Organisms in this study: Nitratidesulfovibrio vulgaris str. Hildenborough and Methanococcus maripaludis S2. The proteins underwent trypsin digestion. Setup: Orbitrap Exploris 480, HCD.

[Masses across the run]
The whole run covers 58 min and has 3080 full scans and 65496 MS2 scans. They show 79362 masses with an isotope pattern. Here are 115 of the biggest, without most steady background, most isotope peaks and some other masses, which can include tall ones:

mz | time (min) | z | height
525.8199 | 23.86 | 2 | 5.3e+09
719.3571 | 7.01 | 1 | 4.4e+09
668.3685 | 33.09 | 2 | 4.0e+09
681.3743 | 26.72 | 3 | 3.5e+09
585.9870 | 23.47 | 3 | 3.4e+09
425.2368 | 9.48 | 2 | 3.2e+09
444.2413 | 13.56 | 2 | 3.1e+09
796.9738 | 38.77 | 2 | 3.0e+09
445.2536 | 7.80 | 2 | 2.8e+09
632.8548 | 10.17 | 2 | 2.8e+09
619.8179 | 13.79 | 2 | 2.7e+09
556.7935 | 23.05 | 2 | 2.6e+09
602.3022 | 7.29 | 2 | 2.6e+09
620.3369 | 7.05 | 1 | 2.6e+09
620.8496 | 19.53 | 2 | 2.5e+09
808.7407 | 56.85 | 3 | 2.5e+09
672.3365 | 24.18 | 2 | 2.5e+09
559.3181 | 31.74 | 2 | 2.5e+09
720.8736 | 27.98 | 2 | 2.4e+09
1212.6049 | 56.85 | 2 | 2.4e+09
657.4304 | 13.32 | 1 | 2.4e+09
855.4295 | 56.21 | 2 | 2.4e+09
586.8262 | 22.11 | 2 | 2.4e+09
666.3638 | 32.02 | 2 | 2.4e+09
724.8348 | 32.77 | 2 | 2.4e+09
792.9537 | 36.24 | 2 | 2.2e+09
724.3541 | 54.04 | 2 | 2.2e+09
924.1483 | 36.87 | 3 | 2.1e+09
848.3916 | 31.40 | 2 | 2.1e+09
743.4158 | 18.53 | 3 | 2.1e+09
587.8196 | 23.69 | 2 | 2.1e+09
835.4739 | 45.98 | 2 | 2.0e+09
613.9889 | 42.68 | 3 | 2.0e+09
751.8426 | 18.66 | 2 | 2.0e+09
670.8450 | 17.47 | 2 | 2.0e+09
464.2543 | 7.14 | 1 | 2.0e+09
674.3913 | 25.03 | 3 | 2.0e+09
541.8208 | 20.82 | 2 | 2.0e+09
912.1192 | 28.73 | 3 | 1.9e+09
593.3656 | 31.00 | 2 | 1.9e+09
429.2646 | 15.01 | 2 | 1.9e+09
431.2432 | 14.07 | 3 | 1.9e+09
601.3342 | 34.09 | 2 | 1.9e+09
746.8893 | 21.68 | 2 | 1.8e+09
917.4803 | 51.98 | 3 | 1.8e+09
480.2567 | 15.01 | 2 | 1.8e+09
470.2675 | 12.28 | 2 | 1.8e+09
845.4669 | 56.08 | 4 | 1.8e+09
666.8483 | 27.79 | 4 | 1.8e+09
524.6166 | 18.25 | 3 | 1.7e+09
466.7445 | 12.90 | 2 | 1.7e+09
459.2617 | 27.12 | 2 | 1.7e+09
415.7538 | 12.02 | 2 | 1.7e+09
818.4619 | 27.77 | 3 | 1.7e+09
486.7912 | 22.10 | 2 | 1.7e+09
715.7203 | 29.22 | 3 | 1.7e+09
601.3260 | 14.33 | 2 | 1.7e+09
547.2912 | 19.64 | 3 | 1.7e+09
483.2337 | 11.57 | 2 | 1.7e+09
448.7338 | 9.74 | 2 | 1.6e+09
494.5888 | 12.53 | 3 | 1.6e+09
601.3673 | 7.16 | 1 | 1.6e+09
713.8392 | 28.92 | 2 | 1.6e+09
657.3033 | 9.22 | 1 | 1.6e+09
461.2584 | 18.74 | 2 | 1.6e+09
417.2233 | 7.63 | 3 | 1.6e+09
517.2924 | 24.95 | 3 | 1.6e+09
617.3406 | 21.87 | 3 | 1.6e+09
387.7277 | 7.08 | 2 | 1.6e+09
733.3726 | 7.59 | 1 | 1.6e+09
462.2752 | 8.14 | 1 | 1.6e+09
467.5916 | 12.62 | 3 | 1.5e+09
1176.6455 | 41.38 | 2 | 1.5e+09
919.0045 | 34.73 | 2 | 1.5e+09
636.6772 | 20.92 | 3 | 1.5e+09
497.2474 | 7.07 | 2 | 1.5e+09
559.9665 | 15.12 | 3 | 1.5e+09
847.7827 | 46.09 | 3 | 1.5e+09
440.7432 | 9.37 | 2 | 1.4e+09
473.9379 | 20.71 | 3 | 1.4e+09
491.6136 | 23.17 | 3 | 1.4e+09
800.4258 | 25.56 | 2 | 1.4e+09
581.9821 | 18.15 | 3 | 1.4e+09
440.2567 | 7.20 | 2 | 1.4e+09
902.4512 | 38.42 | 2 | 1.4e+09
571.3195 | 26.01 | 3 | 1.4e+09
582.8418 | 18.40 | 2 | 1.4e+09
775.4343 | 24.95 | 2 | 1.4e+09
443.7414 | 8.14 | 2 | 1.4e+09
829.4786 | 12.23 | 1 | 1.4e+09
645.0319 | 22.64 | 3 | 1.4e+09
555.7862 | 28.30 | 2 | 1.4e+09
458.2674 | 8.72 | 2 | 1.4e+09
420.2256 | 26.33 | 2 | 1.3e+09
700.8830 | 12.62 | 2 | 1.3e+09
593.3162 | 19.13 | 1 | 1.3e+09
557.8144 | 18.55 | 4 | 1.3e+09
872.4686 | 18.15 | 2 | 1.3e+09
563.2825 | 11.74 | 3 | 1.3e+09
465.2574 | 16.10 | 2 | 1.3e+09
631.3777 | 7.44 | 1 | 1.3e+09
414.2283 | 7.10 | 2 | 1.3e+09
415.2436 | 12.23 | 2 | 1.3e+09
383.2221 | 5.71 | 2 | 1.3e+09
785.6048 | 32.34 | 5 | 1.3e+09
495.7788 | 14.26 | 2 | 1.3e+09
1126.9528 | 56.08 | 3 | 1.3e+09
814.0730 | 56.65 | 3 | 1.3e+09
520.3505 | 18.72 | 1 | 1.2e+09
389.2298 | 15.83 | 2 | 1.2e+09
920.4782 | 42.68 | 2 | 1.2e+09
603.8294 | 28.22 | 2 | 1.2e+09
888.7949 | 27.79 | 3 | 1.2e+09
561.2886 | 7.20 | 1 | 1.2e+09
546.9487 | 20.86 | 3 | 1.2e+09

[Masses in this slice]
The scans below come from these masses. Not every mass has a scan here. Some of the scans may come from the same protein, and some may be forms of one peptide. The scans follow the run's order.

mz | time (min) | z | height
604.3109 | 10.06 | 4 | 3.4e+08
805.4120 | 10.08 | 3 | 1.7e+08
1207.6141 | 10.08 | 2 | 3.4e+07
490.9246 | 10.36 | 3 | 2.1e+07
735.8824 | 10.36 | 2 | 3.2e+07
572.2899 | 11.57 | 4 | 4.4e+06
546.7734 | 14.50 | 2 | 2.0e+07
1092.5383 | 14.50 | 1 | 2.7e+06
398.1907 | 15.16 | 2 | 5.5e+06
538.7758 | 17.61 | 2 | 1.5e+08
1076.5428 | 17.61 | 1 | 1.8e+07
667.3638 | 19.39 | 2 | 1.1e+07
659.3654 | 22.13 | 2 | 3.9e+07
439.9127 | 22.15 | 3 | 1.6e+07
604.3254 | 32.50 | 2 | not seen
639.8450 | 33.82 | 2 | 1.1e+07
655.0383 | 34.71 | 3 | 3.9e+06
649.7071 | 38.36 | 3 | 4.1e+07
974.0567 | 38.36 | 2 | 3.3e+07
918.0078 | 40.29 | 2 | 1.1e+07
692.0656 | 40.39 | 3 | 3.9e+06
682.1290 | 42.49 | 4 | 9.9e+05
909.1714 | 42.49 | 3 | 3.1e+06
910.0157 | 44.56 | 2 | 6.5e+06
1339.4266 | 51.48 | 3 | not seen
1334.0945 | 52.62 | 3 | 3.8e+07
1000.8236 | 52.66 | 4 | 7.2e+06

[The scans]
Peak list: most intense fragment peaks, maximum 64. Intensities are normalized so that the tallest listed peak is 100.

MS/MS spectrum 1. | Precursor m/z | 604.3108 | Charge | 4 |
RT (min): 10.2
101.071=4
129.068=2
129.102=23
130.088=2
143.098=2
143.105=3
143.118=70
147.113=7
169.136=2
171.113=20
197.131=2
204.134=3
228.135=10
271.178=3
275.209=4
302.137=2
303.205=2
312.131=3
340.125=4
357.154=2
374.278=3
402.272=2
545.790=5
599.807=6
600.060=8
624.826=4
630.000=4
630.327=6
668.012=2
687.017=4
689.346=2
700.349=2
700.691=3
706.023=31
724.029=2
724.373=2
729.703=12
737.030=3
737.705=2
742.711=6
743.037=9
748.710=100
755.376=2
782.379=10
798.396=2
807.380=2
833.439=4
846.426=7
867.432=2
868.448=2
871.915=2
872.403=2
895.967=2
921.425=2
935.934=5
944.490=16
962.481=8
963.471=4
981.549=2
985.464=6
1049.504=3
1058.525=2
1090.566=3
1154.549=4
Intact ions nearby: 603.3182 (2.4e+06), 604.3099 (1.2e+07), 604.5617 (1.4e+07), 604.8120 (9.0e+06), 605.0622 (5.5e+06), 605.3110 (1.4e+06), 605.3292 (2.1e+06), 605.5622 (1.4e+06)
Fragment ions:
y1 +K	147.113
y2 +K	275.209
y3 +V	374.278
y7	833.439
y8 +E	962.481
y9 +K	1090.566
y9++	545.790
y11++ +SA	624.826
y12++ +E	689.346
y14++ +GE	782.379
y15++ +K	846.426
y16++ +V	895.967
y17++ +P	944.490
y17+++	630.000
y18+++ +N	668.012
y19+++ +G	687.017
y20++ +G	1058.525
y20+++	706.023
y21+++ +A	729.703
y22+++ +G	748.710
b2 +GL	171.113
b3 +G	228.135
y1-H2O	129.102
y1-NH3	130.088
a2	143.118
parent-H2O++++	599.807
parent-NH3++++	600.060
int. GA-CO	101.071
int. GA	129.068
int. PV-CO	169.136
int. PV	197.131
Proposed sequence: GLGAGGNPVKGEESAKENSEEVKK
Match probability: 99%
Next best: none
Source protein: Cell division protein FtsZ (ftsZ, Q6LXB6)

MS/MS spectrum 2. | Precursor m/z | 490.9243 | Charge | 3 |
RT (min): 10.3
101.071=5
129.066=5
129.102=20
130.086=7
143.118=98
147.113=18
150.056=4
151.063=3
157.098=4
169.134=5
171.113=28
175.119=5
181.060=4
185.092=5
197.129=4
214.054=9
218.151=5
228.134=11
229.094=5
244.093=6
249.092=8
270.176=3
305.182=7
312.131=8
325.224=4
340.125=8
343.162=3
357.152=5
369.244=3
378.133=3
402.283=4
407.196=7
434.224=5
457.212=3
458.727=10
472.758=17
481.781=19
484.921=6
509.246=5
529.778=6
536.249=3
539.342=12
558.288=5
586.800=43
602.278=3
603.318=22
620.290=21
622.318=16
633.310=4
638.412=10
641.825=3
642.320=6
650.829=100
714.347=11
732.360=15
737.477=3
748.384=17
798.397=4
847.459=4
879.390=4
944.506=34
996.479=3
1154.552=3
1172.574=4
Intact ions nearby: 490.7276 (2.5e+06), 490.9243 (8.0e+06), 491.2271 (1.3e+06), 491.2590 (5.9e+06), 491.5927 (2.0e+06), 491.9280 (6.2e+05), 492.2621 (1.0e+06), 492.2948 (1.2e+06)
Relative to scan 1, this peptide measures about 943.46 Da lighter. The peaks in common include scan 1's b2, b3 and y1. Shifted by that mass, divided by the ion's charge: scan 1's y17++ to 472.758 (y9++ here), y20++ to 586.800 (y12++ here).
Fragment ions:
y1 +K	147.113
y2 +A	218.151
y3 +S	305.182
y4 +E	434.224
y6 +GE	620.290
y7 +K	748.384
y8 +V	847.459
y9 +P	944.506
y9++	472.758
y10++ +N	529.778
y11++ +G	558.288
y12++ +G	586.800
y13++ +A	622.318
y14++ +G	650.829
b2 +GL	171.113
b3 +G	228.134
y1-H2O	129.102
y1-NH3	130.086
y6-H2O	602.278
y14-H2O++	641.825
y14-NH3++	642.320
b7-H2O	509.246
a2	143.118
parent-H2O+++	484.921
int. GA-CO	101.071
int. GA	129.066
int. PV-CO	169.134
int. PV	197.129
int. GGN	229.094
int. PVK	325.224
Proposed sequence: GLGAGGNPVKGEESAK
Match probability: 99%
Next best: none
Source protein: Cell division protein FtsZ (ftsZ, Q6LXB6)

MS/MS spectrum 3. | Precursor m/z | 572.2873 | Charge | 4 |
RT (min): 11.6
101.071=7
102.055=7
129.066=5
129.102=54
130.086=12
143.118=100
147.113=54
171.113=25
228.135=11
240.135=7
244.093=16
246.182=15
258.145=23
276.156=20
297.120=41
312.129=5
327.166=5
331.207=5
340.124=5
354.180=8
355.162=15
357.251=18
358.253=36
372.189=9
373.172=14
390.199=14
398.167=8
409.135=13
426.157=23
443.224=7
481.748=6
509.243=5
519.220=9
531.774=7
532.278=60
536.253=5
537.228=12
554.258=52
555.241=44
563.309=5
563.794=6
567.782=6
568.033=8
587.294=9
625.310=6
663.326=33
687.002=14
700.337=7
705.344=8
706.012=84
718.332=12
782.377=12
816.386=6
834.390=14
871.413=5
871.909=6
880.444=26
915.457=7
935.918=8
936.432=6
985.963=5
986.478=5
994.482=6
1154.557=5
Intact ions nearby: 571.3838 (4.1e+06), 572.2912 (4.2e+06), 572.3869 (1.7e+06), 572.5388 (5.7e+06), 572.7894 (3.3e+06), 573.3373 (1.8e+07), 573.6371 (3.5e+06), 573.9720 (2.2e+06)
Against scan 1, this peptide measures about 128.09 Da lighter. Shared peaks include that scan's b2, b3 and y1. Shifted by that mass, divided by the ion's charge: that scan's y3 to 246.182 (y2 here), y7 to 705.344 (y6 here), y8 to 834.390 (y7 here), y9++ to 481.748 (y8++ here), y12++ to 625.310 (y11++ here).
Fragment ions:
y1 +K	147.113
y2 +V	246.182
y6	705.344
y7 +E	834.390
y8++ +K	481.748
y11++ +ESA	625.310
y13++ +GE	718.332
y14++ +K	782.377
y16++ +PV	880.444
y16+++	587.294
y19++ +GGN	994.482
y19+++	663.326
y20+++ +A	687.002
y21+++ +G	706.012
b2 +GL	171.113
b3 +G	228.135
y1-H2O	129.102
y1-NH3	130.086
y7-H2O	816.386
y19-NH3++	985.963
b7-H2O	509.243
a2	143.118
parent-H2O++++	567.782
parent-NH3++++	568.033
int. GA-CO	101.071
int. GA	129.066
int. KE-H2O	240.135
int. EN	244.093
int. KE	258.145
int. KEN-H2O	354.180
int. KEN	372.189
int. AKEN	443.224
Imm-E	102.055
Proposed sequence: GLGAGGNPVKGEESAKENSEEVK
Match probability: 99%
Next best: none
Source protein: Cell division protein FtsZ (ftsZ, Q6LXB6)

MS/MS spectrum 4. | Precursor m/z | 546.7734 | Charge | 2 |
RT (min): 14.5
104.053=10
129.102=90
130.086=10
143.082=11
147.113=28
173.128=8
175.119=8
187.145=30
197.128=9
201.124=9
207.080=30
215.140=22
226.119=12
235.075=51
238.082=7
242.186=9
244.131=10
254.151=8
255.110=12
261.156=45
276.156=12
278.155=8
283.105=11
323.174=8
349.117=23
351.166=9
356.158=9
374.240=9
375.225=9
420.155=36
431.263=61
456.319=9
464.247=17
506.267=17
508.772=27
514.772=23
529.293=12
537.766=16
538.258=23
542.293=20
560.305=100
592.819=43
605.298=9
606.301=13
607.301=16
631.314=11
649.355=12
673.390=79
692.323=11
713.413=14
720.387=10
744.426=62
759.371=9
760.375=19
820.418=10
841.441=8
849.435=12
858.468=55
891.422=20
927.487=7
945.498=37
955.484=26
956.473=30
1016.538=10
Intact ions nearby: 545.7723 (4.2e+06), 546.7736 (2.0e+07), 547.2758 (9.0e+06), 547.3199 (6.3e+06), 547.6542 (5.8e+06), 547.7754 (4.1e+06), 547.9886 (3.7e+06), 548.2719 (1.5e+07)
Fragment ions:
y1 +K	147.113
y2 +N	261.156
y3 +L	374.240
y4 +G	431.263
y5 +E	560.305
y6 +I	673.390
y7 +A	744.426
y8 +N	858.468
y9 +S	945.498
b2 +M[+15.9949]S	235.075
b3 +N	349.117
b4 +A	420.155
y1-H2O	129.102
y1-NH3	130.086
y2-NH3	244.131
y5-H2O	542.293
y8-NH3	841.441
y9-H2O	927.487
y9-H2O++	464.247
b4-CH4SO	356.158
a2	207.080
parent-CH4SO++	514.772
parent-H2O++	537.766
parent-NH3++	538.258
Imm-M	104.053
Proposed sequence: M[+15.9949]SNAIEGLNK
Match probability: 99%
Next best: none
Source protein: Cell division protein FtsZ (ftsZ, Q6LXB6)
Probably mixed in: TIKLPAPVKEGNSSAK, 3+, precursor 547.32. Ions: b2 215.140, b4 456.319, y7 692.323, y8 820.418, y10 1016.538

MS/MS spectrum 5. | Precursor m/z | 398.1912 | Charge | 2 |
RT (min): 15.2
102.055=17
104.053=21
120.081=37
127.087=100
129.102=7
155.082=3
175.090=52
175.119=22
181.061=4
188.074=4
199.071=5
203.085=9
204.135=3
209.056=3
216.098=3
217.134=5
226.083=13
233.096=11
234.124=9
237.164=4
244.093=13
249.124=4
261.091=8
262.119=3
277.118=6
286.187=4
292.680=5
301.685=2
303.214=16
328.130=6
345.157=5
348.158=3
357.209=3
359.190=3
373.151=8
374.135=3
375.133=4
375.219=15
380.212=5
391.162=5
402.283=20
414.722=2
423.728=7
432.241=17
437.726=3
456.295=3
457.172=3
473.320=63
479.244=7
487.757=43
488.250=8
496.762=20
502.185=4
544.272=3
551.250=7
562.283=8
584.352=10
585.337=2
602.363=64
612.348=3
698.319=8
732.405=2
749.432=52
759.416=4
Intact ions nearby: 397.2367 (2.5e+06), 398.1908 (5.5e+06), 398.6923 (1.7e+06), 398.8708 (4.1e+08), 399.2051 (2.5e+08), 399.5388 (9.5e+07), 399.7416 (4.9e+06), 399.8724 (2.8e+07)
Fragment ions:
y2 +GK	204.135
y5 +SME	551.250
y6 +F	698.319
y1-H2O	129.102
a2	217.134
Imm-E	102.055
Imm-M	104.053
Imm-F	120.081
Proposed sequence: PFSMEGK
Match probability: 30%
Next best: none
Source protein: Cell division protein FtsZ (ftsZ, Q6LXB6), if the peptide is right

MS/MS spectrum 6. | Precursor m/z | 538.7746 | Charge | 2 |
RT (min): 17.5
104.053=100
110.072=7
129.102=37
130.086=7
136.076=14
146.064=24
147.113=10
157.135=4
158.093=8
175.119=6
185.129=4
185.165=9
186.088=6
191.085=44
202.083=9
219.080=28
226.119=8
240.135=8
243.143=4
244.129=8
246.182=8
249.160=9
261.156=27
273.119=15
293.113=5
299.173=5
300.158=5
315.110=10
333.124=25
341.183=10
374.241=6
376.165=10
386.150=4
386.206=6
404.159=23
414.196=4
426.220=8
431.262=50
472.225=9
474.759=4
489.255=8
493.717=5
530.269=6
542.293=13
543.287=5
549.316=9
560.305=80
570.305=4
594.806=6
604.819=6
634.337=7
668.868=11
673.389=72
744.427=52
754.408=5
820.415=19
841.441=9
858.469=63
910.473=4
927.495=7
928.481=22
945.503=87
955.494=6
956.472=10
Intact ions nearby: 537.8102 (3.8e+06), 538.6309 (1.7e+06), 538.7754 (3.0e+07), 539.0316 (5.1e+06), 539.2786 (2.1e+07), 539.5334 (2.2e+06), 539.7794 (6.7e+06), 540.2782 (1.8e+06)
Against scan 4, this peptide measures about 16.00 Da lighter. Recurring here: scan 4's y2, y3, y4, y5, y6, y7, y8 and y9. Moved by the same mass: that scan's b2 to 219.080, b3 to 333.124, b4 to 404.159.
Fragment ions:
y1 +K	147.113
y2 +N	261.156
y3 +L	374.241
y4 +G	431.262
y5 +E	560.305
y6 +I	673.389
y7 +A	744.427
y8 +N	858.469
y9 +S	945.503
b2 +MS	219.080
b3 +N	333.124
b4 +A	404.159
y1-H2O	129.102
y1-NH3	130.086
y2-NH3	244.129
y5-H2O	542.293
y8-NH3	841.441
y9-H2O	927.495
y9-NH3	928.481
b3-H2O	315.110
b4-H2O	386.150
a2	191.085
a4	376.165
int. AI-CO	157.135
int. NA-CO	158.093
int. AI	185.129
int. NA	186.088
int. SN	202.083
int. SNA	273.119
int. NAI	299.173
int. IEG	300.158
int. SNAI	386.206
int. EGLN	414.196
Imm-M	104.053
Proposed sequence: MSNAIEGLNK
Match probability: 99%
Next best: none
Source protein: Cell division protein FtsZ (ftsZ, Q6LXB6)

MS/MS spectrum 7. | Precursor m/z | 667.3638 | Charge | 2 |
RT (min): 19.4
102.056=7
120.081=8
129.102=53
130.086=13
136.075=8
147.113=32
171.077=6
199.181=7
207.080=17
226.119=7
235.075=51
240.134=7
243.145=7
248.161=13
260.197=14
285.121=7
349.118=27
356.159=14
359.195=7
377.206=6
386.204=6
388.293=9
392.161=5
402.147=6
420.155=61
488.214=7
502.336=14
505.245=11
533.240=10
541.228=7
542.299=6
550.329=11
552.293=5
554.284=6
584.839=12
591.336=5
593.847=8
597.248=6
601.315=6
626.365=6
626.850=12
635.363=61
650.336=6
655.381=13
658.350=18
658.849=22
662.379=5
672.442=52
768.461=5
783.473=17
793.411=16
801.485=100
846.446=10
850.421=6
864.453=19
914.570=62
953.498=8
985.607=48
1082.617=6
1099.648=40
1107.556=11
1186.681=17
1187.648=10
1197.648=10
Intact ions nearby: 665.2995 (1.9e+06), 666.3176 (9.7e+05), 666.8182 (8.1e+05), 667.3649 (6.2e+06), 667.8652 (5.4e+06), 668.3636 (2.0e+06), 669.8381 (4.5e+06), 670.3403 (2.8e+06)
Against scan 4, the neutral mass is about 241.18 Da heavier. Shared peaks include that scan's b2, b3, b4 and y1. Shifted by that mass: scan 4's y2 to 502.336 (y4 here), y4 to 672.442 (y6 here), y5 to 801.485 (y7 here), y6 to 914.570 (y8 here), y7 to 985.607 (y9 here).
Fragment ions:
y1 +K	147.113
y2 +L	260.197
y3 +K	388.293
y4 +N	502.336
y6 +GL	672.442
y7 +E	801.485
y8 +I	914.570
y9 +A	985.607
y10 +N	1099.648
y10++	550.329
y11 +S	1186.681
y11++	593.847
b2 +M[+15.9949]S	235.075
b3 +N	349.118
b4 +A	420.155
b5 +I	533.240
y1-H2O	129.102
y1-NH3	130.086
y7-H2O	783.473
y10-NH3	1082.617
y11-H2O++	584.839
b2-CH4SO	171.077
b3-CH4SO	285.121
b4-CH4SO	356.159
b4-H2O	402.147
a2	207.080
a4	392.161
a5	505.245
parent-CH4SO++	635.363
parent-NH3++	658.849
int. NK	243.145
int. SNAI	386.204
Imm-E	102.056
Proposed sequence: M[+15.9949]SNAIEGLNKLK
Match probability: 99%
Next best: none
Source protein: Cell division protein FtsZ (ftsZ, Q6LXB6)

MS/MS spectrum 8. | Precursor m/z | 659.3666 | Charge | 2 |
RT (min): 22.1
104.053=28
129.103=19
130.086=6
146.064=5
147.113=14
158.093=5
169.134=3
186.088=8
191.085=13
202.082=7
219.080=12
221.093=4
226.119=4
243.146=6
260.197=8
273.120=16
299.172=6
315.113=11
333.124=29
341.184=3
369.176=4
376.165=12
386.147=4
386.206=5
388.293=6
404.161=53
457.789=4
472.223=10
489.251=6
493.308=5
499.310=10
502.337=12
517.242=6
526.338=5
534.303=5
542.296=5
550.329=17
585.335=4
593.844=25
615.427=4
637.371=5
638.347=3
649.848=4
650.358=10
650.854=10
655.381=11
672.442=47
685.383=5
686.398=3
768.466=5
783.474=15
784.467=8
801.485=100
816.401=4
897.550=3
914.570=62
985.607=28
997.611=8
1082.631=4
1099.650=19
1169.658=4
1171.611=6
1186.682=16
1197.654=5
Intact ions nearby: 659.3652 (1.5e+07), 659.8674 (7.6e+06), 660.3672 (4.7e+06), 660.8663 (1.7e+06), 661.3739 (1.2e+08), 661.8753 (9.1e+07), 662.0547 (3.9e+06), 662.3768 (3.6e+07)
Relative to scan 7, this peptide measures about 15.99 Da lighter. The peaks in common include that scan's y6, y7, y8, y9, y10, y10++, y11 and y11++. Moved by the same mass: that scan's b2 to 219.080, b3 to 333.124, b4 to 404.161, b5 to 517.242.
Fragment ions:
y1 +K	147.113
y2 +L	260.197
y3 +K	388.293
y4 +N	502.337
y6 +GL	672.442
y7 +E	801.485
y8 +I	914.570
y8++	457.789
y9 +A	985.607
y9++	493.308
y10 +N	1099.650
y10++	550.329
y11 +S	1186.682
y11++	593.844
b2 +MS	219.080
b3 +N	333.124
b4 +A	404.161
b5 +I	517.242
b8 +EGL	816.401
b11 +NKL	1171.611
y1-H2O	129.103
y1-NH3	130.086
y7-H2O	783.474
y8-NH3	897.550
y10-NH3	1082.631
y11-NH3	1169.658
y11-NH3++	585.335
b3-H2O	315.113
b4-H2O	386.147
a2	191.085
a4	376.165
a5	489.251
parent-H2O++	650.358
parent-NH3++	650.854
int. NA-CO	158.093
int. NA	186.088
int. SN	202.082
int. NK	243.146
int. SNA	273.120
int. NAI	299.172
int. SNAI	386.206
Imm-M	104.053
Proposed sequence: MSNAIEGLNKLK
Match probability: 99%
Next best: none
Source protein: Cell division protein FtsZ (ftsZ, Q6LXB6)

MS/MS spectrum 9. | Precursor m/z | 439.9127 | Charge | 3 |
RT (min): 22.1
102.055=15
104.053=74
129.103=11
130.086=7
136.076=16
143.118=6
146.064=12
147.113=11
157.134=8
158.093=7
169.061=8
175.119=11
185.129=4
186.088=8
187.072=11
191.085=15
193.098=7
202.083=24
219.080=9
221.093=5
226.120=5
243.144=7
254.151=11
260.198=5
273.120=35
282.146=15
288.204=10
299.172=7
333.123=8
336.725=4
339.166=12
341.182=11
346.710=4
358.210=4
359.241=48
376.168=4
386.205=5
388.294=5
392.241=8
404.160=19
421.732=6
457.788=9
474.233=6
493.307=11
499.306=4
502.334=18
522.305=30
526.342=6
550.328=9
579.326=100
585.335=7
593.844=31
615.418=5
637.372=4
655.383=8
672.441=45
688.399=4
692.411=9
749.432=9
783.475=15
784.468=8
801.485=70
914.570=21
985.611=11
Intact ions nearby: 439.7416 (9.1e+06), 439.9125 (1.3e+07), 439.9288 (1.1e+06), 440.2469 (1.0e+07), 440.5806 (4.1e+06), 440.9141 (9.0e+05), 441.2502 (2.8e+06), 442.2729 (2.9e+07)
The same neutral mass as scan 8, at another charge and at about the same time. The peaks in common include that scan's y6, y7, y8, y8++, y9, y9++, y10++ and y11++.
Fragment ions:
y1 +K	147.113
y2 +L	260.198
y3 +K	388.294
y4 +N	502.334
y5 +L	615.418
y6 +G	672.441
y6++	336.725
y7 +E	801.485
y8 +I	914.570
y8++	457.788
y9 +A	985.611
y9++	493.307
y10++ +N	550.328
y11++ +S	593.844
b2 +MS	219.080
b3 +N	333.123
b4 +A	404.160
y1-H2O	129.103
y1-NH3	130.086
y7-H2O	783.475
y7-H2O++	392.241
y11-NH3++	585.335
a2	191.085
a4	376.168
int. AI-CO	157.134
int. NA-CO	158.093
int. EG-H2O	169.061
int. AI	185.129
int. NA	186.088
int. EG	187.072
int. SN	202.083
int. NK	243.144
int. SNA	273.120
int. NAI	299.172
int. SNAI	386.205
Imm-E	102.055
Imm-M	104.053
Proposed sequence: MSNAIEGLNKLK
Match probability: 99%
Next best: none
Source protein: Cell division protein FtsZ (ftsZ, Q6LXB6)

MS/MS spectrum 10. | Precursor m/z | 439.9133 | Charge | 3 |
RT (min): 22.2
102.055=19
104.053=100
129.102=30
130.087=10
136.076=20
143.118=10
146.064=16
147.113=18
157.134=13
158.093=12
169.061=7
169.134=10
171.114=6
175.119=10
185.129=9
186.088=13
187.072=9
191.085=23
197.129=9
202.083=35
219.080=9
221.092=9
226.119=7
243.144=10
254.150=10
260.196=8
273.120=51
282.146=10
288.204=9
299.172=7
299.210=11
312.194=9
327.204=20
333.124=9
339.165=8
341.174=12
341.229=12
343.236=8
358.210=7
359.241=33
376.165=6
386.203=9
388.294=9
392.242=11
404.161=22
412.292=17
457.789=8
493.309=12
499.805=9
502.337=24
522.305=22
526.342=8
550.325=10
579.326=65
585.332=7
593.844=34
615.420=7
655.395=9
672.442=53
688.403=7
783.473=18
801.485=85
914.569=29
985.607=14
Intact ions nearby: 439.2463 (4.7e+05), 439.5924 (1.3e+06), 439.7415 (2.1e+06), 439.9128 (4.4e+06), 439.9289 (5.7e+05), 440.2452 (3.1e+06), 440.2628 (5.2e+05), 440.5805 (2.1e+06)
The same neutral mass as scan 8, at another charge and at about the same time. Recurring here: scan 8's y6, y7, y8, y8++, y9, y9++, y10++ and y11++.
Fragment ions:
y1 +K	147.113
y2 +L	260.196
y3 +K	388.294
y4 +N	502.337
y5 +L	615.420
y6 +G	672.442
y7 +E	801.485
y8 +I	914.569
y8++	457.789
y9 +A	985.607
y9++	493.309
y10++ +N	550.325
y11++ +S	593.844
b2 +MS	219.080
b3 +N	333.124
b4 +A	404.161
y1-H2O	129.102
y1-NH3	130.087
y7-H2O	783.473
y7-H2O++	392.242
y11-NH3++	585.332
a2	191.085
a4	376.165
int. GL-CO	143.118
int. AI-CO	157.134
int. NA-CO	158.093
int. EG-H2O	169.061
int. GL	171.114
int. AI	185.129
int. NA	186.088
int. EG	187.072
int. SN	202.083
int. NK	243.144
int. SNA	273.120
int. NAI	299.172
int. SNAI	386.203
Imm-E	102.055
Imm-M	104.053
Proposed sequence: MSNAIEGLNKLK
Match probability: 99%
Next best: none
Source protein: Cell division protein FtsZ (ftsZ, Q6LXB6)

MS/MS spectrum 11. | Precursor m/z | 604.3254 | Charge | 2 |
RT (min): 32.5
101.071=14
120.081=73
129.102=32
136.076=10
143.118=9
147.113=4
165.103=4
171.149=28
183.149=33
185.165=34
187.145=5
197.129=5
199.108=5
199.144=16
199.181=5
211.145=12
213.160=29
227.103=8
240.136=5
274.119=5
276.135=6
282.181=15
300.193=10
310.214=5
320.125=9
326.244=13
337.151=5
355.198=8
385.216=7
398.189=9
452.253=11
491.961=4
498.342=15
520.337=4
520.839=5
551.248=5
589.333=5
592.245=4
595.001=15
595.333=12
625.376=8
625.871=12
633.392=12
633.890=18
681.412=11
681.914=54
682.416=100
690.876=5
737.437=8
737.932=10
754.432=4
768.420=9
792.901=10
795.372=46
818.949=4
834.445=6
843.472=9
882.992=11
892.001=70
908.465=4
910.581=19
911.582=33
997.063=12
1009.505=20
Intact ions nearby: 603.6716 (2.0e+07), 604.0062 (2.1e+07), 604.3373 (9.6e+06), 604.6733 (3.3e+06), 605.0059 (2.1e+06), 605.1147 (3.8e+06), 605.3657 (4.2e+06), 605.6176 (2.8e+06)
Fragment ions:
y1 +K	147.113
y5	551.248
y7 +PF	795.372
y7++	398.189
y8 +L	908.465
y9 +T	1009.505
b2 +VV	199.144
b3 +T	300.193
y1-H2O	129.102
b3-H2O	282.181
a2	171.149
int. PFSME	592.245
Imm-F	120.081
Proposed sequence: VVTLPFSMEGK
Match probability: 99%
Next best: none
Source protein: Cell division protein FtsZ (ftsZ, Q6LXB6)

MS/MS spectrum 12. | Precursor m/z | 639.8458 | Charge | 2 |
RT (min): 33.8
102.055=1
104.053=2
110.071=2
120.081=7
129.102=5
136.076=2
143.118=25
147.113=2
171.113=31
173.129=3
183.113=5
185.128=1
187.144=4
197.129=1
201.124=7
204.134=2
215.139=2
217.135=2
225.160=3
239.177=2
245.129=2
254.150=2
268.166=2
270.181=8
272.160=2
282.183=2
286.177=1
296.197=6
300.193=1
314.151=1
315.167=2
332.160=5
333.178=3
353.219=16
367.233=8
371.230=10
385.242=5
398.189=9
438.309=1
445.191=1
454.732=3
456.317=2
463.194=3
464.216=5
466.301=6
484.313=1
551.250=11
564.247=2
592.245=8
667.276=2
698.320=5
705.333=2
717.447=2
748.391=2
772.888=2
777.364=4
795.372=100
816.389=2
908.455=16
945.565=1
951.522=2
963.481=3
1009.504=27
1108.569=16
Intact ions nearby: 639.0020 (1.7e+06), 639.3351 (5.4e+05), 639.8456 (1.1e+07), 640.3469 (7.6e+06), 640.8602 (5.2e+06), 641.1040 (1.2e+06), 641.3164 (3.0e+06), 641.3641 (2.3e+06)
Relative to scan 11, this peptide measures about 71.04 Da heavier. Shared peaks include that scan's y1, y5, y7, y7++, y8 and y9. Moved by the same mass: that scan's b2 to 270.181 (b3 here), b3 to 371.230 (b4 here).
Fragment ions:
y1 +K	147.113
y2 +G	204.134
y3 +E	333.178
y4 +M	464.216
y5 +S	551.250
y6 +F	698.320
y7 +P	795.372
y7++	398.189
y8 +L	908.455
y8++	454.732
y9 +T	1009.504
y10 +V	1108.569
b2 +AV	171.113
b3 +V	270.181
b4 +T	371.230
b5 +L	484.313
y1-H2O	129.102
y3-H2O	315.167
y7-H2O	777.364
b4-H2O	353.219
b5-H2O	466.301
a2	143.118
a5	456.317
int. VT-CO	173.129
int. VT-H2O	183.113
int. TL-CO	187.144
int. TL-H2O	197.129
int. VT	201.124
int. TL	215.139
int. PF-CO	217.135
int. PF	245.129
int. VVT-H2O	282.183
int. VVT	300.193
int. PFS-H2O	314.151
int. PFS	332.160
int. PFSME	592.245
Imm-E	102.055
Imm-M	104.053
Imm-F	120.081
Proposed sequence: AVVTLPFSMEGK
Match probability: 99%
Next best: none
Source protein: Cell division protein FtsZ (ftsZ, Q6LXB6)

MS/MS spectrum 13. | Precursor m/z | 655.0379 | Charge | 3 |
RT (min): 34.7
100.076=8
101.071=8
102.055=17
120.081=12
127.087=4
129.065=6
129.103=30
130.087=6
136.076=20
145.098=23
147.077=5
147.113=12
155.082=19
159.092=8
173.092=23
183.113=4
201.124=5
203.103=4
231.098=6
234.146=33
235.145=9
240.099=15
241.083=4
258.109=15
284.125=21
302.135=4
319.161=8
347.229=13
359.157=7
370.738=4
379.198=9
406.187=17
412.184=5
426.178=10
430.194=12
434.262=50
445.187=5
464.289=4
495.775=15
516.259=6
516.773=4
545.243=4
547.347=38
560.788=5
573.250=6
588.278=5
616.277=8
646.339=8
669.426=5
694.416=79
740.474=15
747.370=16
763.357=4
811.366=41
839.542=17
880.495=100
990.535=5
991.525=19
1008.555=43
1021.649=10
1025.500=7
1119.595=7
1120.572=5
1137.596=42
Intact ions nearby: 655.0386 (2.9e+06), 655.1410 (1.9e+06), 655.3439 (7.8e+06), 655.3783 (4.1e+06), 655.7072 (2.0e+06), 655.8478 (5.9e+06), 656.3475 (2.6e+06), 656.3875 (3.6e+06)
Fragment ions:
y1 +K	147.113
y5++	284.125
y7 +PF	811.366
y7++	406.187
y9 +TL	1025.500
b7	669.426
b8 +A	740.474
b8++	370.738
b9 +V	839.542
b17++	880.495
y1-H2O	129.103
y1-NH3	130.087
y7-CH4SO	747.370
b11-H2O	1021.649
Imm-E	102.055
Imm-F	120.081
Proposed sequence: KVGALTVAVVTLPFSM[+15.9949]EGK
Match probability: 90%
Next best: none
Source protein: Cell division protein FtsZ (ftsZ, Q6LXB6)
Probably mixed in: ATEQWFLSISK, 2+, precursor 655.34. Ions: b2 173.092, y2 234.146, b3 302.135, y3 347.229, b4 430.194, y4 434.262, y5 547.347, b5 616.277, y6 694.416, y8 1008.555, y9 1137.596

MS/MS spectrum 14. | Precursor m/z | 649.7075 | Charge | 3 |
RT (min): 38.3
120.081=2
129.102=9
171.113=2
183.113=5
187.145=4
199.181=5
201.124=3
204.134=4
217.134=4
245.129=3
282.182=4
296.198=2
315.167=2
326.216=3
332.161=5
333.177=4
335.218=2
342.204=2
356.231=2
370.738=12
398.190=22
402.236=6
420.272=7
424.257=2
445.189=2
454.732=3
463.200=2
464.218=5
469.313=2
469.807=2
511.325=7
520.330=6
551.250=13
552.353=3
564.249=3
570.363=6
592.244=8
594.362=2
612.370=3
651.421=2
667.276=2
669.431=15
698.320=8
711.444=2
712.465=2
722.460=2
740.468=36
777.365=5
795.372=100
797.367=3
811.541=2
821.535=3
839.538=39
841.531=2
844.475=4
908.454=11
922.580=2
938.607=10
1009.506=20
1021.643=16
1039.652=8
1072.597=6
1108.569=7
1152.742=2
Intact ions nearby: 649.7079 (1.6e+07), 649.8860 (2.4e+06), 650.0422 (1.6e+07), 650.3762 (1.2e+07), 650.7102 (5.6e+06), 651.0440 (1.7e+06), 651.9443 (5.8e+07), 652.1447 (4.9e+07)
Relative to scan 13, the neutral mass is about 15.99 Da lighter. Shared peaks include that scan's b7, b8, b8++ and b9. Shifted by that mass, divided by the ion's charge: scan 13's y7 to 795.372, y7++ to 398.190, y9 to 1009.506.
Fragment ions:
y2 +GK	204.134
y3 +E	333.177
y4 +M	464.218
y5 +S	551.250
y6 +F	698.320
y7 +P	795.372
y7++	398.190
y8 +L	908.454
y8++	454.732
y9 +T	1009.506
y10 +V	1108.569
b4	356.231
b5 +L	469.313
b6 +T	570.363
b7 +V	669.431
b7++	335.218
b8 +A	740.468
b8++	370.738
b9 +V	839.538
b9++	420.272
b10 +V	938.607
b10++	469.807
b11 +T	1039.652
b11++	520.330
b12 +L	1152.742
y1-H2O	129.102
y3-H2O	315.167
y7-H2O	777.365
b6-H2O	552.353
b7-H2O	651.421
b7-H2O++	326.216
b8-H2O	722.460
b11-H2O	1021.643
b11-H2O++	511.325
a9	811.541
int. VA	171.113
int. TV-H2O	183.113
int. TV	201.124
int. PF-CO	217.134
int. PF	245.129
int. PFS	332.161
int. PFSM	463.200
int. PFSME	592.244
Imm-F	120.081
Proposed sequence: KVGALTVAVVTLPFSMEGK
Match probability: 99%
Next best: none
Source protein: Cell division protein FtsZ (ftsZ, Q6LXB6)
Probably mixed in: LIDLSEIIPASK, 2+, precursor 649.89. Ions: b3 342.204, y4 402.236, y8 844.475, y10 1072.597

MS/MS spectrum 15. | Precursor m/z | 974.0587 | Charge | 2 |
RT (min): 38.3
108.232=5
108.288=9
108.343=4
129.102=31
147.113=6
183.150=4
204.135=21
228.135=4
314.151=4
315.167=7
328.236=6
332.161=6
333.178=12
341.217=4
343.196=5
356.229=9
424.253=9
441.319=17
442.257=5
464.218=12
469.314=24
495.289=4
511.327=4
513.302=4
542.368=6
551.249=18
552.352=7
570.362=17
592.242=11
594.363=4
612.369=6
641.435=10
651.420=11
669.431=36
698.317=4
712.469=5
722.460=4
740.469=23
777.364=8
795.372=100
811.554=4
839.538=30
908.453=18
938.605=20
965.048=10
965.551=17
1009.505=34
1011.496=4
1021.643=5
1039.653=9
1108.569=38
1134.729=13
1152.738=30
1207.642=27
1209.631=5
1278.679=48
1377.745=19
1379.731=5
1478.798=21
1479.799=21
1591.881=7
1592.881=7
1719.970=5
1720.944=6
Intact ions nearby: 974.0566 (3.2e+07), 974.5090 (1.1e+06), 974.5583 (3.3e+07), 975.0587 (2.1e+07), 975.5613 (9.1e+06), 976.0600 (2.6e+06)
The same neutral mass as scan 14, in a different charge state and at about the same time. Shared peaks include that scan's y3, y4, y5, y6, y7, y8, y9 and y10.
Fragment ions:
y1 +K	147.113
y2 +G	204.135
y3 +E	333.178
y4 +M	464.218
y5 +S	551.249
y6 +F	698.317
y7 +P	795.372
y8 +L	908.453
y9 +T	1009.505
y10 +V	1108.569
y11 +V	1207.642
y12 +A	1278.679
y13 +V	1377.745
y14 +T	1478.798
y15 +L	1591.881
b4	356.229
b5 +L	469.314
b6 +T	570.362
b7 +V	669.431
b8 +A	740.469
b9 +V	839.538
b10 +V	938.605
b11 +T	1039.653
b12 +L	1152.738
y1-H2O	129.102
y3-H2O	315.167
y7-H2O	777.364
b6-H2O	552.352
b7-H2O	651.420
b8-H2O	722.460
b11-H2O	1021.643
b11-H2O++	511.327
b12-H2O	1134.729
a4	328.236
a5	441.319
a6	542.368
a7	641.435
a8	712.469
parent-H2O++	965.048
int. VGA	228.135
int. PFS-H2O	314.151
int. PFS	332.161
int. VGAL	341.217
int. GALT	343.196
int. PFSME	592.242
parent-H2O++ iso1	965.551
y14 iso1	1479.799
y15 iso1	1592.881
Proposed sequence: KVGALTVAVVTLPFSMEGK
Match probability: 99%
Next best: none
Source protein: Cell division protein FtsZ (ftsZ, Q6LXB6)

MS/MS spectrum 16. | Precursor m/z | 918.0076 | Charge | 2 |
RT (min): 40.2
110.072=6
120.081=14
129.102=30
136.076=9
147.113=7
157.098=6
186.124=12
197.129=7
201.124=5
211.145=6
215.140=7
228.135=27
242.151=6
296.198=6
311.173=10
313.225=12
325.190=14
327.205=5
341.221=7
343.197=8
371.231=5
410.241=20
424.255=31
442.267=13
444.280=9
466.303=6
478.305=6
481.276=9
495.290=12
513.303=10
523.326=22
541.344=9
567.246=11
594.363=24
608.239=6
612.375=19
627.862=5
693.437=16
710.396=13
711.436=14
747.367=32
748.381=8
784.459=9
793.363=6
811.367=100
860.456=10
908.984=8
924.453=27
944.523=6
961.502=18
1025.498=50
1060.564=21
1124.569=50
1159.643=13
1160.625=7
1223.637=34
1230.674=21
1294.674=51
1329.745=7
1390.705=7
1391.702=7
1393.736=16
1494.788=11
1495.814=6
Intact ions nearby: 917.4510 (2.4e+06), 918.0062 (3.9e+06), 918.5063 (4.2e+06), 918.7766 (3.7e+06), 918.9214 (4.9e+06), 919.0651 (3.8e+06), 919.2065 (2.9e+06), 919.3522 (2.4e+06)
Relative to scan 13, this peptide measures about 128.09 Da lighter. Recurring here: scan 13's y1, y7 and y9. Moved by the same mass: that scan's b8 to 612.375 (b7 here), b9 to 711.436 (b8 here).
Fragment ions:
y1 +K	147.113
y5	567.246
y7 +PF	811.367
y8 +L	924.453
y9 +T	1025.498
y10 +V	1124.569
y11 +V	1223.637
y12 +A	1294.674
y13 +V	1393.736
y14 +T	1494.788
b2 +VG	157.098
b3 +A	228.135
b4 +L	341.221
b5 +T	442.267
b7 +VA	612.375
b8 +V	711.436
y2-H2O	186.124
y7-CH4SO	747.367
y7-H2O	793.363
y8-CH4SO	860.456
y9-CH4SO	961.502
y10-CH4SO	1060.564
y11-CH4SO	1159.643
y12-CH4SO	1230.674
y13-CH4SO	1329.745
b5-H2O	424.255
b6-H2O	523.326
b7-H2O	594.363
b8-H2O	693.437
a2	129.102
a4	313.225
int. LT-H2O	197.129
int. TV	201.124
int. LP	211.145
int. LT	215.140
int. GAL	242.151
int. GALT	343.197
int. TVAV	371.231
int. PFSM[+15.9949]E	608.239
Imm-F	120.081
Proposed sequence: VGALTVAVVTLPFSM[+15.9949]EGK
Match probability: 99%
Next best: none
Source protein: Cell division protein FtsZ (ftsZ, Q6LXB6)

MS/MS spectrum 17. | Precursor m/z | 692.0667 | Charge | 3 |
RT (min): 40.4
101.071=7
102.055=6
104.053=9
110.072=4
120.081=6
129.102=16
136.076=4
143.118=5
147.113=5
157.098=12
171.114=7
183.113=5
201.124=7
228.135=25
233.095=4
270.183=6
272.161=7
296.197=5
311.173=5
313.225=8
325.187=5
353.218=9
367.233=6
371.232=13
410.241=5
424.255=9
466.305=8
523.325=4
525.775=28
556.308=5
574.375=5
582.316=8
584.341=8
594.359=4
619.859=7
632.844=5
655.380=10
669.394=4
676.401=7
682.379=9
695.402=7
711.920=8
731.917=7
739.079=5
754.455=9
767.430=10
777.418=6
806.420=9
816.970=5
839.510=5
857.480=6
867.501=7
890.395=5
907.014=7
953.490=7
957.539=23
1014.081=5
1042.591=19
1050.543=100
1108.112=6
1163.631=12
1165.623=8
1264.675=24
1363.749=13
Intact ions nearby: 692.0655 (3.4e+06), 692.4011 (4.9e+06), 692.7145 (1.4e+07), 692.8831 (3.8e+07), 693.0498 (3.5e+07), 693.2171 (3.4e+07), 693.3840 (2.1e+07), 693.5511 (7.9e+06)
Against scan 16, this peptide measures about 239.18 Da heavier. Shared peaks include that scan's b2 and b3. Shifted by that mass: scan 16's y5 to 806.420 (y7 here), y7 to 1050.543 (y9 here), y8 to 1163.631 (y10 here), y9 to 1264.675 (y11 here), y10 to 1363.749 (y12 here).
Fragment ions:
y7	806.420
y8 +F	953.490
y9 +P	1050.543
y9++	525.775
y10 +L	1163.631
y10++	582.316
y11 +T	1264.675
y11++	632.844
y12 +V	1363.749
y12++	682.379
y13++ +V	731.917
y14++ +A	767.430
y15++ +V	816.970
y16++ +T	867.501
b2 +VG	157.098
b3 +A	228.135
b5-H2O	424.255
b6-H2O	523.325
b7-H2O	594.359
a2	129.102
int. VA-CO	143.118
int. VA	171.114
int. TV-H2O	183.113
int. TV	201.124
int. VAV	270.183
int. TVA	272.161
int. TVAV	371.232
Imm-E	102.055
Imm-M	104.053
Imm-F	120.081
Proposed sequence: VGALTVAVVTLPFSMEGKVR
Match probability: 99%
Next best: none
Source protein: Cell division protein FtsZ (ftsZ, Q6LXB6)

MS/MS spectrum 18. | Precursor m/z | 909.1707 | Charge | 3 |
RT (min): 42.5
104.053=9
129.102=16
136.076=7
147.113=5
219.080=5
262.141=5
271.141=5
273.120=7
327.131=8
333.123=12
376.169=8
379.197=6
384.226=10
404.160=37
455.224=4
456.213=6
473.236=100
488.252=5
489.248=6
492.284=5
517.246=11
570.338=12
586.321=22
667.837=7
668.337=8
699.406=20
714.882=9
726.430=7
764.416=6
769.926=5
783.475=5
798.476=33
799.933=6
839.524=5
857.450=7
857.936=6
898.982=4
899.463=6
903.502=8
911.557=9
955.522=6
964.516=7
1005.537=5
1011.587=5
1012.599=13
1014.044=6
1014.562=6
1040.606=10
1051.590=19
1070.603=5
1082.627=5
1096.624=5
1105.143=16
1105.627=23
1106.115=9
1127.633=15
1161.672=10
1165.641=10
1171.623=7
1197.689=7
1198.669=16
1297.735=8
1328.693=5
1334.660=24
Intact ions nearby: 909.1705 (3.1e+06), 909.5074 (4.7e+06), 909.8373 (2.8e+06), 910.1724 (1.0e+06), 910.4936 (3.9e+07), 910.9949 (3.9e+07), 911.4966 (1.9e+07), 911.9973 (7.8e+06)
Against scan 8, the neutral mass is about 1407.77 Da heavier. The peaks in common include scan 8's b2, b3, b4, b5, b11 and y1. Moved by the same mass, divided by the ion's charge: that scan's y8++ to 1161.672 (y21++ here).
Fragment ions:
y1 +K	147.113
y2 +D	262.141
y4 +PN	473.236
y5 +I	586.321
y6 +I	699.406
y7 +V	798.476
y8 +I	911.557
y9 +T	1012.599
y10 +D	1127.633
y11 +A	1198.669
y12 +V	1297.735
y19++	1040.606
y21++ +IE	1161.672
b2 +MS	219.080
b3 +N	333.123
b4 +A	404.160
b5 +I	517.246
b11	1171.623
b13++ +KE	714.882
b14++ +V	764.416
b15++ +A	799.933
b16++ +D	857.450
b18++ +TI	964.516
b19++ +V	1014.044
y1-H2O	129.102
y4-H2O	455.224
y4-NH3	456.213
y20-NH3++	1096.624
b17-NH3++	899.463
b19-NH3++	1005.537
a4	376.169
a5	489.248
int. SNA	273.120
int. PND	327.131
Imm-M	104.053
Proposed sequence: MSNAIEGLNKLKEVADTIVIIPNDK
Match probability: 99%
Next best: none
Source protein: Cell division protein FtsZ (ftsZ, Q6LXB6)

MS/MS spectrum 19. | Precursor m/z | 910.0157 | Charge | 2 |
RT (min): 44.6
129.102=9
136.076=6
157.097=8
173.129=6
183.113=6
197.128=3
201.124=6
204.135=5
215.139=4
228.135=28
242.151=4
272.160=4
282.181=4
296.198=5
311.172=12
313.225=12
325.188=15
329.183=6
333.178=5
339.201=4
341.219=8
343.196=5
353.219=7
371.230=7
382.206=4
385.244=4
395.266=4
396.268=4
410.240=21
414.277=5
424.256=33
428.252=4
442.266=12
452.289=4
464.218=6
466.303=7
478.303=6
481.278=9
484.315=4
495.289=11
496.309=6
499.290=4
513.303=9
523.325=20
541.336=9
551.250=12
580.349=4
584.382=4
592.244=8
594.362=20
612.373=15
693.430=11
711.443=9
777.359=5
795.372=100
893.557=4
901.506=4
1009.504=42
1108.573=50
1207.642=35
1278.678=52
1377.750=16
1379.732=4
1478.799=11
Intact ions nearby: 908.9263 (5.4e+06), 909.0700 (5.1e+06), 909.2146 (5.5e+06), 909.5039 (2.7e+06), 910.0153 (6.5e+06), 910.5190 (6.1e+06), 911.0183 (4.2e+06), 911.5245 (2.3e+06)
Against scan 16, the neutral mass is about 15.98 Da lighter. Shared peaks include that scan's b2, b3, b4, b5, b7 and b8. Moved by the same mass: scan 16's y5 to 551.250, y7 to 795.372, y9 to 1009.504, y10 to 1108.573, y11 to 1207.642.
Fragment ions:
y2 +GK	204.135
y3 +E	333.178
y4 +M	464.218
y5 +S	551.250
y7 +PF	795.372
y9 +TL	1009.504
y10 +V	1108.573
y11 +V	1207.642
y12 +A	1278.678
y13 +V	1377.750
y14 +T	1478.799
b2 +VG	157.097
b3 +A	228.135
b4 +L	341.219
b5 +T	442.266
b6 +V	541.336
b7 +A	612.373
b8 +V	711.443
y7-H2O	777.359
b5-H2O	424.256
b6-H2O	523.325
b7-H2O	594.362
b8-H2O	693.430
a2	129.102
a4	313.225
a7	584.382
int. TV-CO	173.129
int. TV-H2O	183.113
int. LT-H2O	197.128
int. TV	201.124
int. LT	215.139
int. GAL	242.151
int. TVA	272.160
int. GALT	343.196
int. TVAV	371.230
int. ALTV	385.244
int. PFSME	592.244
Proposed sequence: VGALTVAVVTLPFSMEGK
Match probability: 90%
Next best: none
Source protein: Cell division protein FtsZ (ftsZ, Q6LXB6)

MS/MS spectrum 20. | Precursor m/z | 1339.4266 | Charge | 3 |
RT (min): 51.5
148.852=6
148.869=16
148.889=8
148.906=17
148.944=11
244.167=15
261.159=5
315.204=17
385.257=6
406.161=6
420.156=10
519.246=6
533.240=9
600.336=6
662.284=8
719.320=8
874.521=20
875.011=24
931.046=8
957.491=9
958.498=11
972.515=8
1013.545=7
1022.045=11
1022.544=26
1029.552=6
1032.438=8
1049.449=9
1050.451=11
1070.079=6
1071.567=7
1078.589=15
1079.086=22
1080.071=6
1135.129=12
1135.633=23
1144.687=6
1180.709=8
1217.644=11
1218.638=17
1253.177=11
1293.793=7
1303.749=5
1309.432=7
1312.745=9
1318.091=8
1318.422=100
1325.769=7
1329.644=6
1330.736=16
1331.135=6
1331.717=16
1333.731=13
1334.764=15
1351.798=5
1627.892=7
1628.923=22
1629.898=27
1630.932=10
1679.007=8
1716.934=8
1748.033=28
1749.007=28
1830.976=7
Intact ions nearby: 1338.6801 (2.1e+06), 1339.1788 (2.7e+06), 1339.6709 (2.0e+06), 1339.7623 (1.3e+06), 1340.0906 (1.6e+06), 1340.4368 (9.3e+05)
Fragment ions:
y3 +PLR	385.257
y10	1180.709
y11 +L	1293.793
y16++	931.046
b4	420.156
b5 +I	533.240
b6 +E	662.284
b18++	972.515
b19++ +V	1022.045
b20++ +I	1078.589
b21++ +I	1135.129
b20-NH3++	1070.079
parent-CH4SO+++	1318.091
b20++ iso1	1079.086
b21++ iso1	1135.633
Proposed sequence: M[+15.9949]SNAIEGLNKLKEVADTIVIIPNDKLLEIVQNVPLR
Match probability: 90%
Next best: none
Source protein: Cell division protein FtsZ (ftsZ, Q6LXB6)
Probably mixed in: IFEEAEENSPSIIFIDEIDAVAPK, 2+, precursor 1338.68. Ions: y2 244.167, b2 261.159, y3 315.204, b4 519.246, y6 600.336, y9 957.491, b9 1049.449, y11 1217.644, y12 1330.736, y15 1627.892

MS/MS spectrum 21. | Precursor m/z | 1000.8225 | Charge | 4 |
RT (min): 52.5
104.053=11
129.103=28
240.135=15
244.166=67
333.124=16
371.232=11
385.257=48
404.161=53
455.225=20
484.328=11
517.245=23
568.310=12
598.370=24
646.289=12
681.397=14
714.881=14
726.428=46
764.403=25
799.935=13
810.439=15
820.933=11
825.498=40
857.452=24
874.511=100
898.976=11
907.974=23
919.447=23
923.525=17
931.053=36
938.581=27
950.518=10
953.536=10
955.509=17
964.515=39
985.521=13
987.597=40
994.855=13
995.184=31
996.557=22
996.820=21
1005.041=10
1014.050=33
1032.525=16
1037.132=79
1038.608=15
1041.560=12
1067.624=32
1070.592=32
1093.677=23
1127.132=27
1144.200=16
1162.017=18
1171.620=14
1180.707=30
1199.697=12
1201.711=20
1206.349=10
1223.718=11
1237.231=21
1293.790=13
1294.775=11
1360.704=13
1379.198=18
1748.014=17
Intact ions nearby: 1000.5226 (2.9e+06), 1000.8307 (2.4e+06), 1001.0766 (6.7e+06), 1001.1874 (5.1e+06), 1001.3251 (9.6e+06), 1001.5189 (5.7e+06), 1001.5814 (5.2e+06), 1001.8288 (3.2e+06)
Relative to scan 20, this peptide measures about 16.00 Da lighter. Recurring here: scan 20's y3, y10, y11 and y16++. Moved by the same mass, divided by the ion's charge: scan 20's b4 to 404.161, b5 to 517.245, b6 to 646.289, b18++ to 964.515, b19++ to 1014.050.
Fragment ions:
y3 +PLR	385.257
y4 +V	484.328
y5 +N	598.370
y6 +Q	726.428
y7 +V	825.498
y8 +I	938.581
y9 +E	1067.624
y10 +L	1180.707
y11 +L	1293.790
y15	1748.014
y15++	874.511
y16++ +I	931.053
y17++ +I	987.597
y18++ +V	1037.132
y19++ +I	1093.677
y20++ +T	1144.200
y21++ +D	1201.711
y22++ +A	1237.231
y31+++	1162.017
b3 +MSN	333.124
b4 +A	404.161
b5 +I	517.245
b6 +E	646.289
b11	1171.620
b13++ +KE	714.881
b15++ +VA	799.935
b16++ +D	857.452
b17++ +T	907.974
b18++ +I	964.515
b19++ +V	1014.050
b20++ +I	1070.592
b21++ +I	1127.132
b17-H2O++	898.976
b18-H2O++	955.509
b19-H2O++	1005.041
parent-NH3++++	996.557
int. PNDK	455.225
int. PNDKL	568.310
int. PNDKLL	681.397
Imm-M	104.053
Proposed sequence: MSNAIEGLNKLKEVADTIVIIPNDKLLEIVQNVPLR
Match probability: 99%
Next best: none
Source protein: Cell division protein FtsZ (ftsZ, Q6LXB6)
Probably mixed in: EKLGNEYNFPVVHLSQLLGLAMGMDPK, 3+, precursor 1000.85. Ions: y2 244.166, b3 371.232, y9 919.447, y10 1032.525, y13 1360.704

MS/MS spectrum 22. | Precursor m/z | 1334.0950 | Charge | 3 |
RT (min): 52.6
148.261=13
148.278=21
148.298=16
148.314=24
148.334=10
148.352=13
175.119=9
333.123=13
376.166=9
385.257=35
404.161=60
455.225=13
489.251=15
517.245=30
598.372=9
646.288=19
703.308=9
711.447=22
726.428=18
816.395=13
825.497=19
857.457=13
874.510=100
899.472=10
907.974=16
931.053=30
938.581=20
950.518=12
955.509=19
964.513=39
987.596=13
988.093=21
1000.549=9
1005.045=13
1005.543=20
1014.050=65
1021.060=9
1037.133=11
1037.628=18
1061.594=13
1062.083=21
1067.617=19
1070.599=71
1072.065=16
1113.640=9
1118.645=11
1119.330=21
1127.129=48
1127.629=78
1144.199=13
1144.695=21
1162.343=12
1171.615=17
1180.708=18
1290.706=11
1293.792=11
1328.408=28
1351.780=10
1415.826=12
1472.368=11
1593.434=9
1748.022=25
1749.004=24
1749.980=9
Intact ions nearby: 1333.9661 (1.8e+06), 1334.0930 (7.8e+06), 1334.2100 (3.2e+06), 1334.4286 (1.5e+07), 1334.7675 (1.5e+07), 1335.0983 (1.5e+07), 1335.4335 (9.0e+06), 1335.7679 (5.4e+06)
Same neutral mass as scan 21, in a different charge state and at about the same time. Recurring here: scan 21's y10, y11, y15, y15++, y16++, y17++, y18++ and y20++.
Fragment ions:
y1 +R	175.119
y3 +PL	385.257
y5 +NV	598.372
y6 +Q	726.428
y7 +V	825.497
y8 +I	938.581
y9 +E	1067.617
y10 +L	1180.708
y11 +L	1293.792
y12++ +K	711.447
y15 +PND	1748.022
y15++	874.510
y16++ +I	931.053
y17++ +I	987.596
y18++ +V	1037.133
y20++ +TI	1144.199
b3 +MSN	333.123
b4 +A	404.161
b5 +I	517.245
b6 +E	646.288
b7 +G	703.308
b8 +L	816.395
b11 +NKL	1171.615
b17++	907.974
b18++ +I	964.513
b19++ +V	1014.050
b20++ +I	1070.599
b21++ +I	1127.129
b18-H2O++	955.509
b19-H2O++	1005.045
b19-NH3++	1005.543
b20-H2O++	1061.594
b20-NH3++	1062.083
b32-H2O++	1749.980
a4	376.166
a5	489.251
parent-NH3+++	1328.408
int. PNDK	455.225
y17++ iso1	988.093
y18++ iso1	1037.628
b21++ iso1	1127.629
y20++ iso1	1144.695
Proposed sequence: MSNAIEGLNKLKEVADTIVIIPNDKLLEIVQNVPLR
Match probability: 99%
Next best: none
Source protein: Cell division protein FtsZ (ftsZ, Q6LXB6)

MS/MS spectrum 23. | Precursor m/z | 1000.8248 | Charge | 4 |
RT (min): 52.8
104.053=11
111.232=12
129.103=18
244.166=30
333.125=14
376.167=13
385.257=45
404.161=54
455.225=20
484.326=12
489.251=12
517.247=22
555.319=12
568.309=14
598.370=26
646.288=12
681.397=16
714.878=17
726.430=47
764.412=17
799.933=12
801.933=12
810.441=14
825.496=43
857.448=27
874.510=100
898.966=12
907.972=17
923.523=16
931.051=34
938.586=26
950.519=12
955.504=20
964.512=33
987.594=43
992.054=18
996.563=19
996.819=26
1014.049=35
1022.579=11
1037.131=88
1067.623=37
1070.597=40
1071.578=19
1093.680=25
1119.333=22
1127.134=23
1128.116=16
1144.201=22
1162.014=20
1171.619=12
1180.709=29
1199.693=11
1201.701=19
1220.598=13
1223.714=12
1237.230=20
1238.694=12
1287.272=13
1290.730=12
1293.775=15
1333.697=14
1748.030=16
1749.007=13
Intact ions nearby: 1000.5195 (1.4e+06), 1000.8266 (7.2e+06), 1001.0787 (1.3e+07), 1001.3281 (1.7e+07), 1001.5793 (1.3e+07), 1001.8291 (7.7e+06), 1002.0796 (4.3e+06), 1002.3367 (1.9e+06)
The same neutral mass as scan 22, at another charge and at about the same time. The peaks in common include that scan's y9, y10, y15, y15++, y16++, y17++, y18++ and y20++.
Fragment ions:
y3 +PLR	385.257
y4 +V	484.326
y5 +N	598.370
y6 +Q	726.430
y7 +V	825.496
y8 +I	938.586
y9 +E	1067.623
y10 +L	1180.709
y15	1748.030
y15++	874.510
y16++ +I	931.051
y17++ +I	987.594
y18++ +V	1037.131
y19++ +I	1093.680
y20++ +T	1144.201
y21++ +D	1201.701
y22++ +A	1237.230
y31+++	1162.014
b3 +MSN	333.125
b4 +A	404.161
b5 +I	517.247
b6 +E	646.288
b11	1171.619
b13++ +KE	714.878
b14++ +V	764.412
b15++ +A	799.933
b16++ +D	857.448
b17++ +T	907.972
b18++ +I	964.512
b19++ +V	1014.049
b20++ +I	1070.597
b21++ +I	1127.134
b17-H2O++	898.966
b18-H2O++	955.504
a4	376.167
a5	489.251
parent-NH3++++	996.563
int. PNDK	455.225
int. PNDKL	568.309
int. PNDKLL	681.397
Imm-M	104.053
parent-NH3++++ iso1	996.819
Proposed sequence: MSNAIEGLNKLKEVADTIVIIPNDKLLEIVQNVPLR
Match probability: 99%
Next best: none
Source protein: Cell division protein FtsZ (ftsZ, Q6LXB6)

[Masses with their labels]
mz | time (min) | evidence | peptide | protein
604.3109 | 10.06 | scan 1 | GLGAGGNPVKGEESAKENSEEVKK | ftsZ
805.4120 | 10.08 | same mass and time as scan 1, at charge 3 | GLGAGGNPVKGEESAKENSEEVKK | ftsZ
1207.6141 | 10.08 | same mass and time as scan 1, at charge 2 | GLGAGGNPVKGEESAKENSEEVKK | ftsZ
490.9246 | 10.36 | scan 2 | GLGAGGNPVKGEESAK | ftsZ
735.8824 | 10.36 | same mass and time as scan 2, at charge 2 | GLGAGGNPVKGEESAK | ftsZ
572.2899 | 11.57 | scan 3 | GLGAGGNPVKGEESAKENSEEVK | ftsZ
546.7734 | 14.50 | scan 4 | M[+15.9949]SNAIEGLNK | ftsZ
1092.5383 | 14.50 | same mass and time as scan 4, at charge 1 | M[+15.9949]SNAIEGLNK | ftsZ
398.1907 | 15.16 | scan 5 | PFSMEGK (only a guess) | ftsZ, if the peptide is right
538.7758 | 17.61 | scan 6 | MSNAIEGLNK | ftsZ
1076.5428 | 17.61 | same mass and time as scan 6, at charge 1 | MSNAIEGLNK | ftsZ
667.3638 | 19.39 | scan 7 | M[+15.9949]SNAIEGLNKLK | ftsZ
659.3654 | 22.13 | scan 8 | MSNAIEGLNKLK | ftsZ
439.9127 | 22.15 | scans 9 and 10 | MSNAIEGLNKLK | ftsZ
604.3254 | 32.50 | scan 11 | VVTLPFSMEGK | ftsZ
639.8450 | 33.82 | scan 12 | AVVTLPFSMEGK | ftsZ
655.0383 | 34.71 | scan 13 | KVGALTVAVVTLPFSM[+15.9949]EGK | ftsZ
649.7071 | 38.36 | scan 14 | KVGALTVAVVTLPFSMEGK | ftsZ
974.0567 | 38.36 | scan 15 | KVGALTVAVVTLPFSMEGK | ftsZ
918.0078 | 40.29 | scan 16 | VGALTVAVVTLPFSM[+15.9949]EGK | ftsZ
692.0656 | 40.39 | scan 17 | VGALTVAVVTLPFSMEGKVR | ftsZ
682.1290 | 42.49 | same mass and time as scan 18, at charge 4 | MSNAIEGLNKLKEVADTIVIIPNDK | ftsZ
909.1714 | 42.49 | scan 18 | MSNAIEGLNKLKEVADTIVIIPNDK | ftsZ
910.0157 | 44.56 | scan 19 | VGALTVAVVTLPFSMEGK | ftsZ
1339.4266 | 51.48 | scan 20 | M[+15.9949]SNAIEGLNKLKEVADTIVIIPNDKLLEIVQNVPLR | ftsZ
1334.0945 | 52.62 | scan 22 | MSNAIEGLNKLKEVADTIVIIPNDKLLEIVQNVPLR | ftsZ
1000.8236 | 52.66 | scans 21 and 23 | MSNAIEGLNKLKEVADTIVIIPNDKLLEIVQNVPLR | ftsZ

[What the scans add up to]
- Scans 1, 2, 3, 4, 6, 7, 8, 9, 10, 11, 12, 13, 14, 15, 16, 17, 18, 19, 20, 21, 22 and 23: 12 peptides of Cell division protein FtsZ (ftsZ, Q6LXB6). These scans cover residues 92-115 and 147-203 of its 360 residues. Scan 5 may belong here too.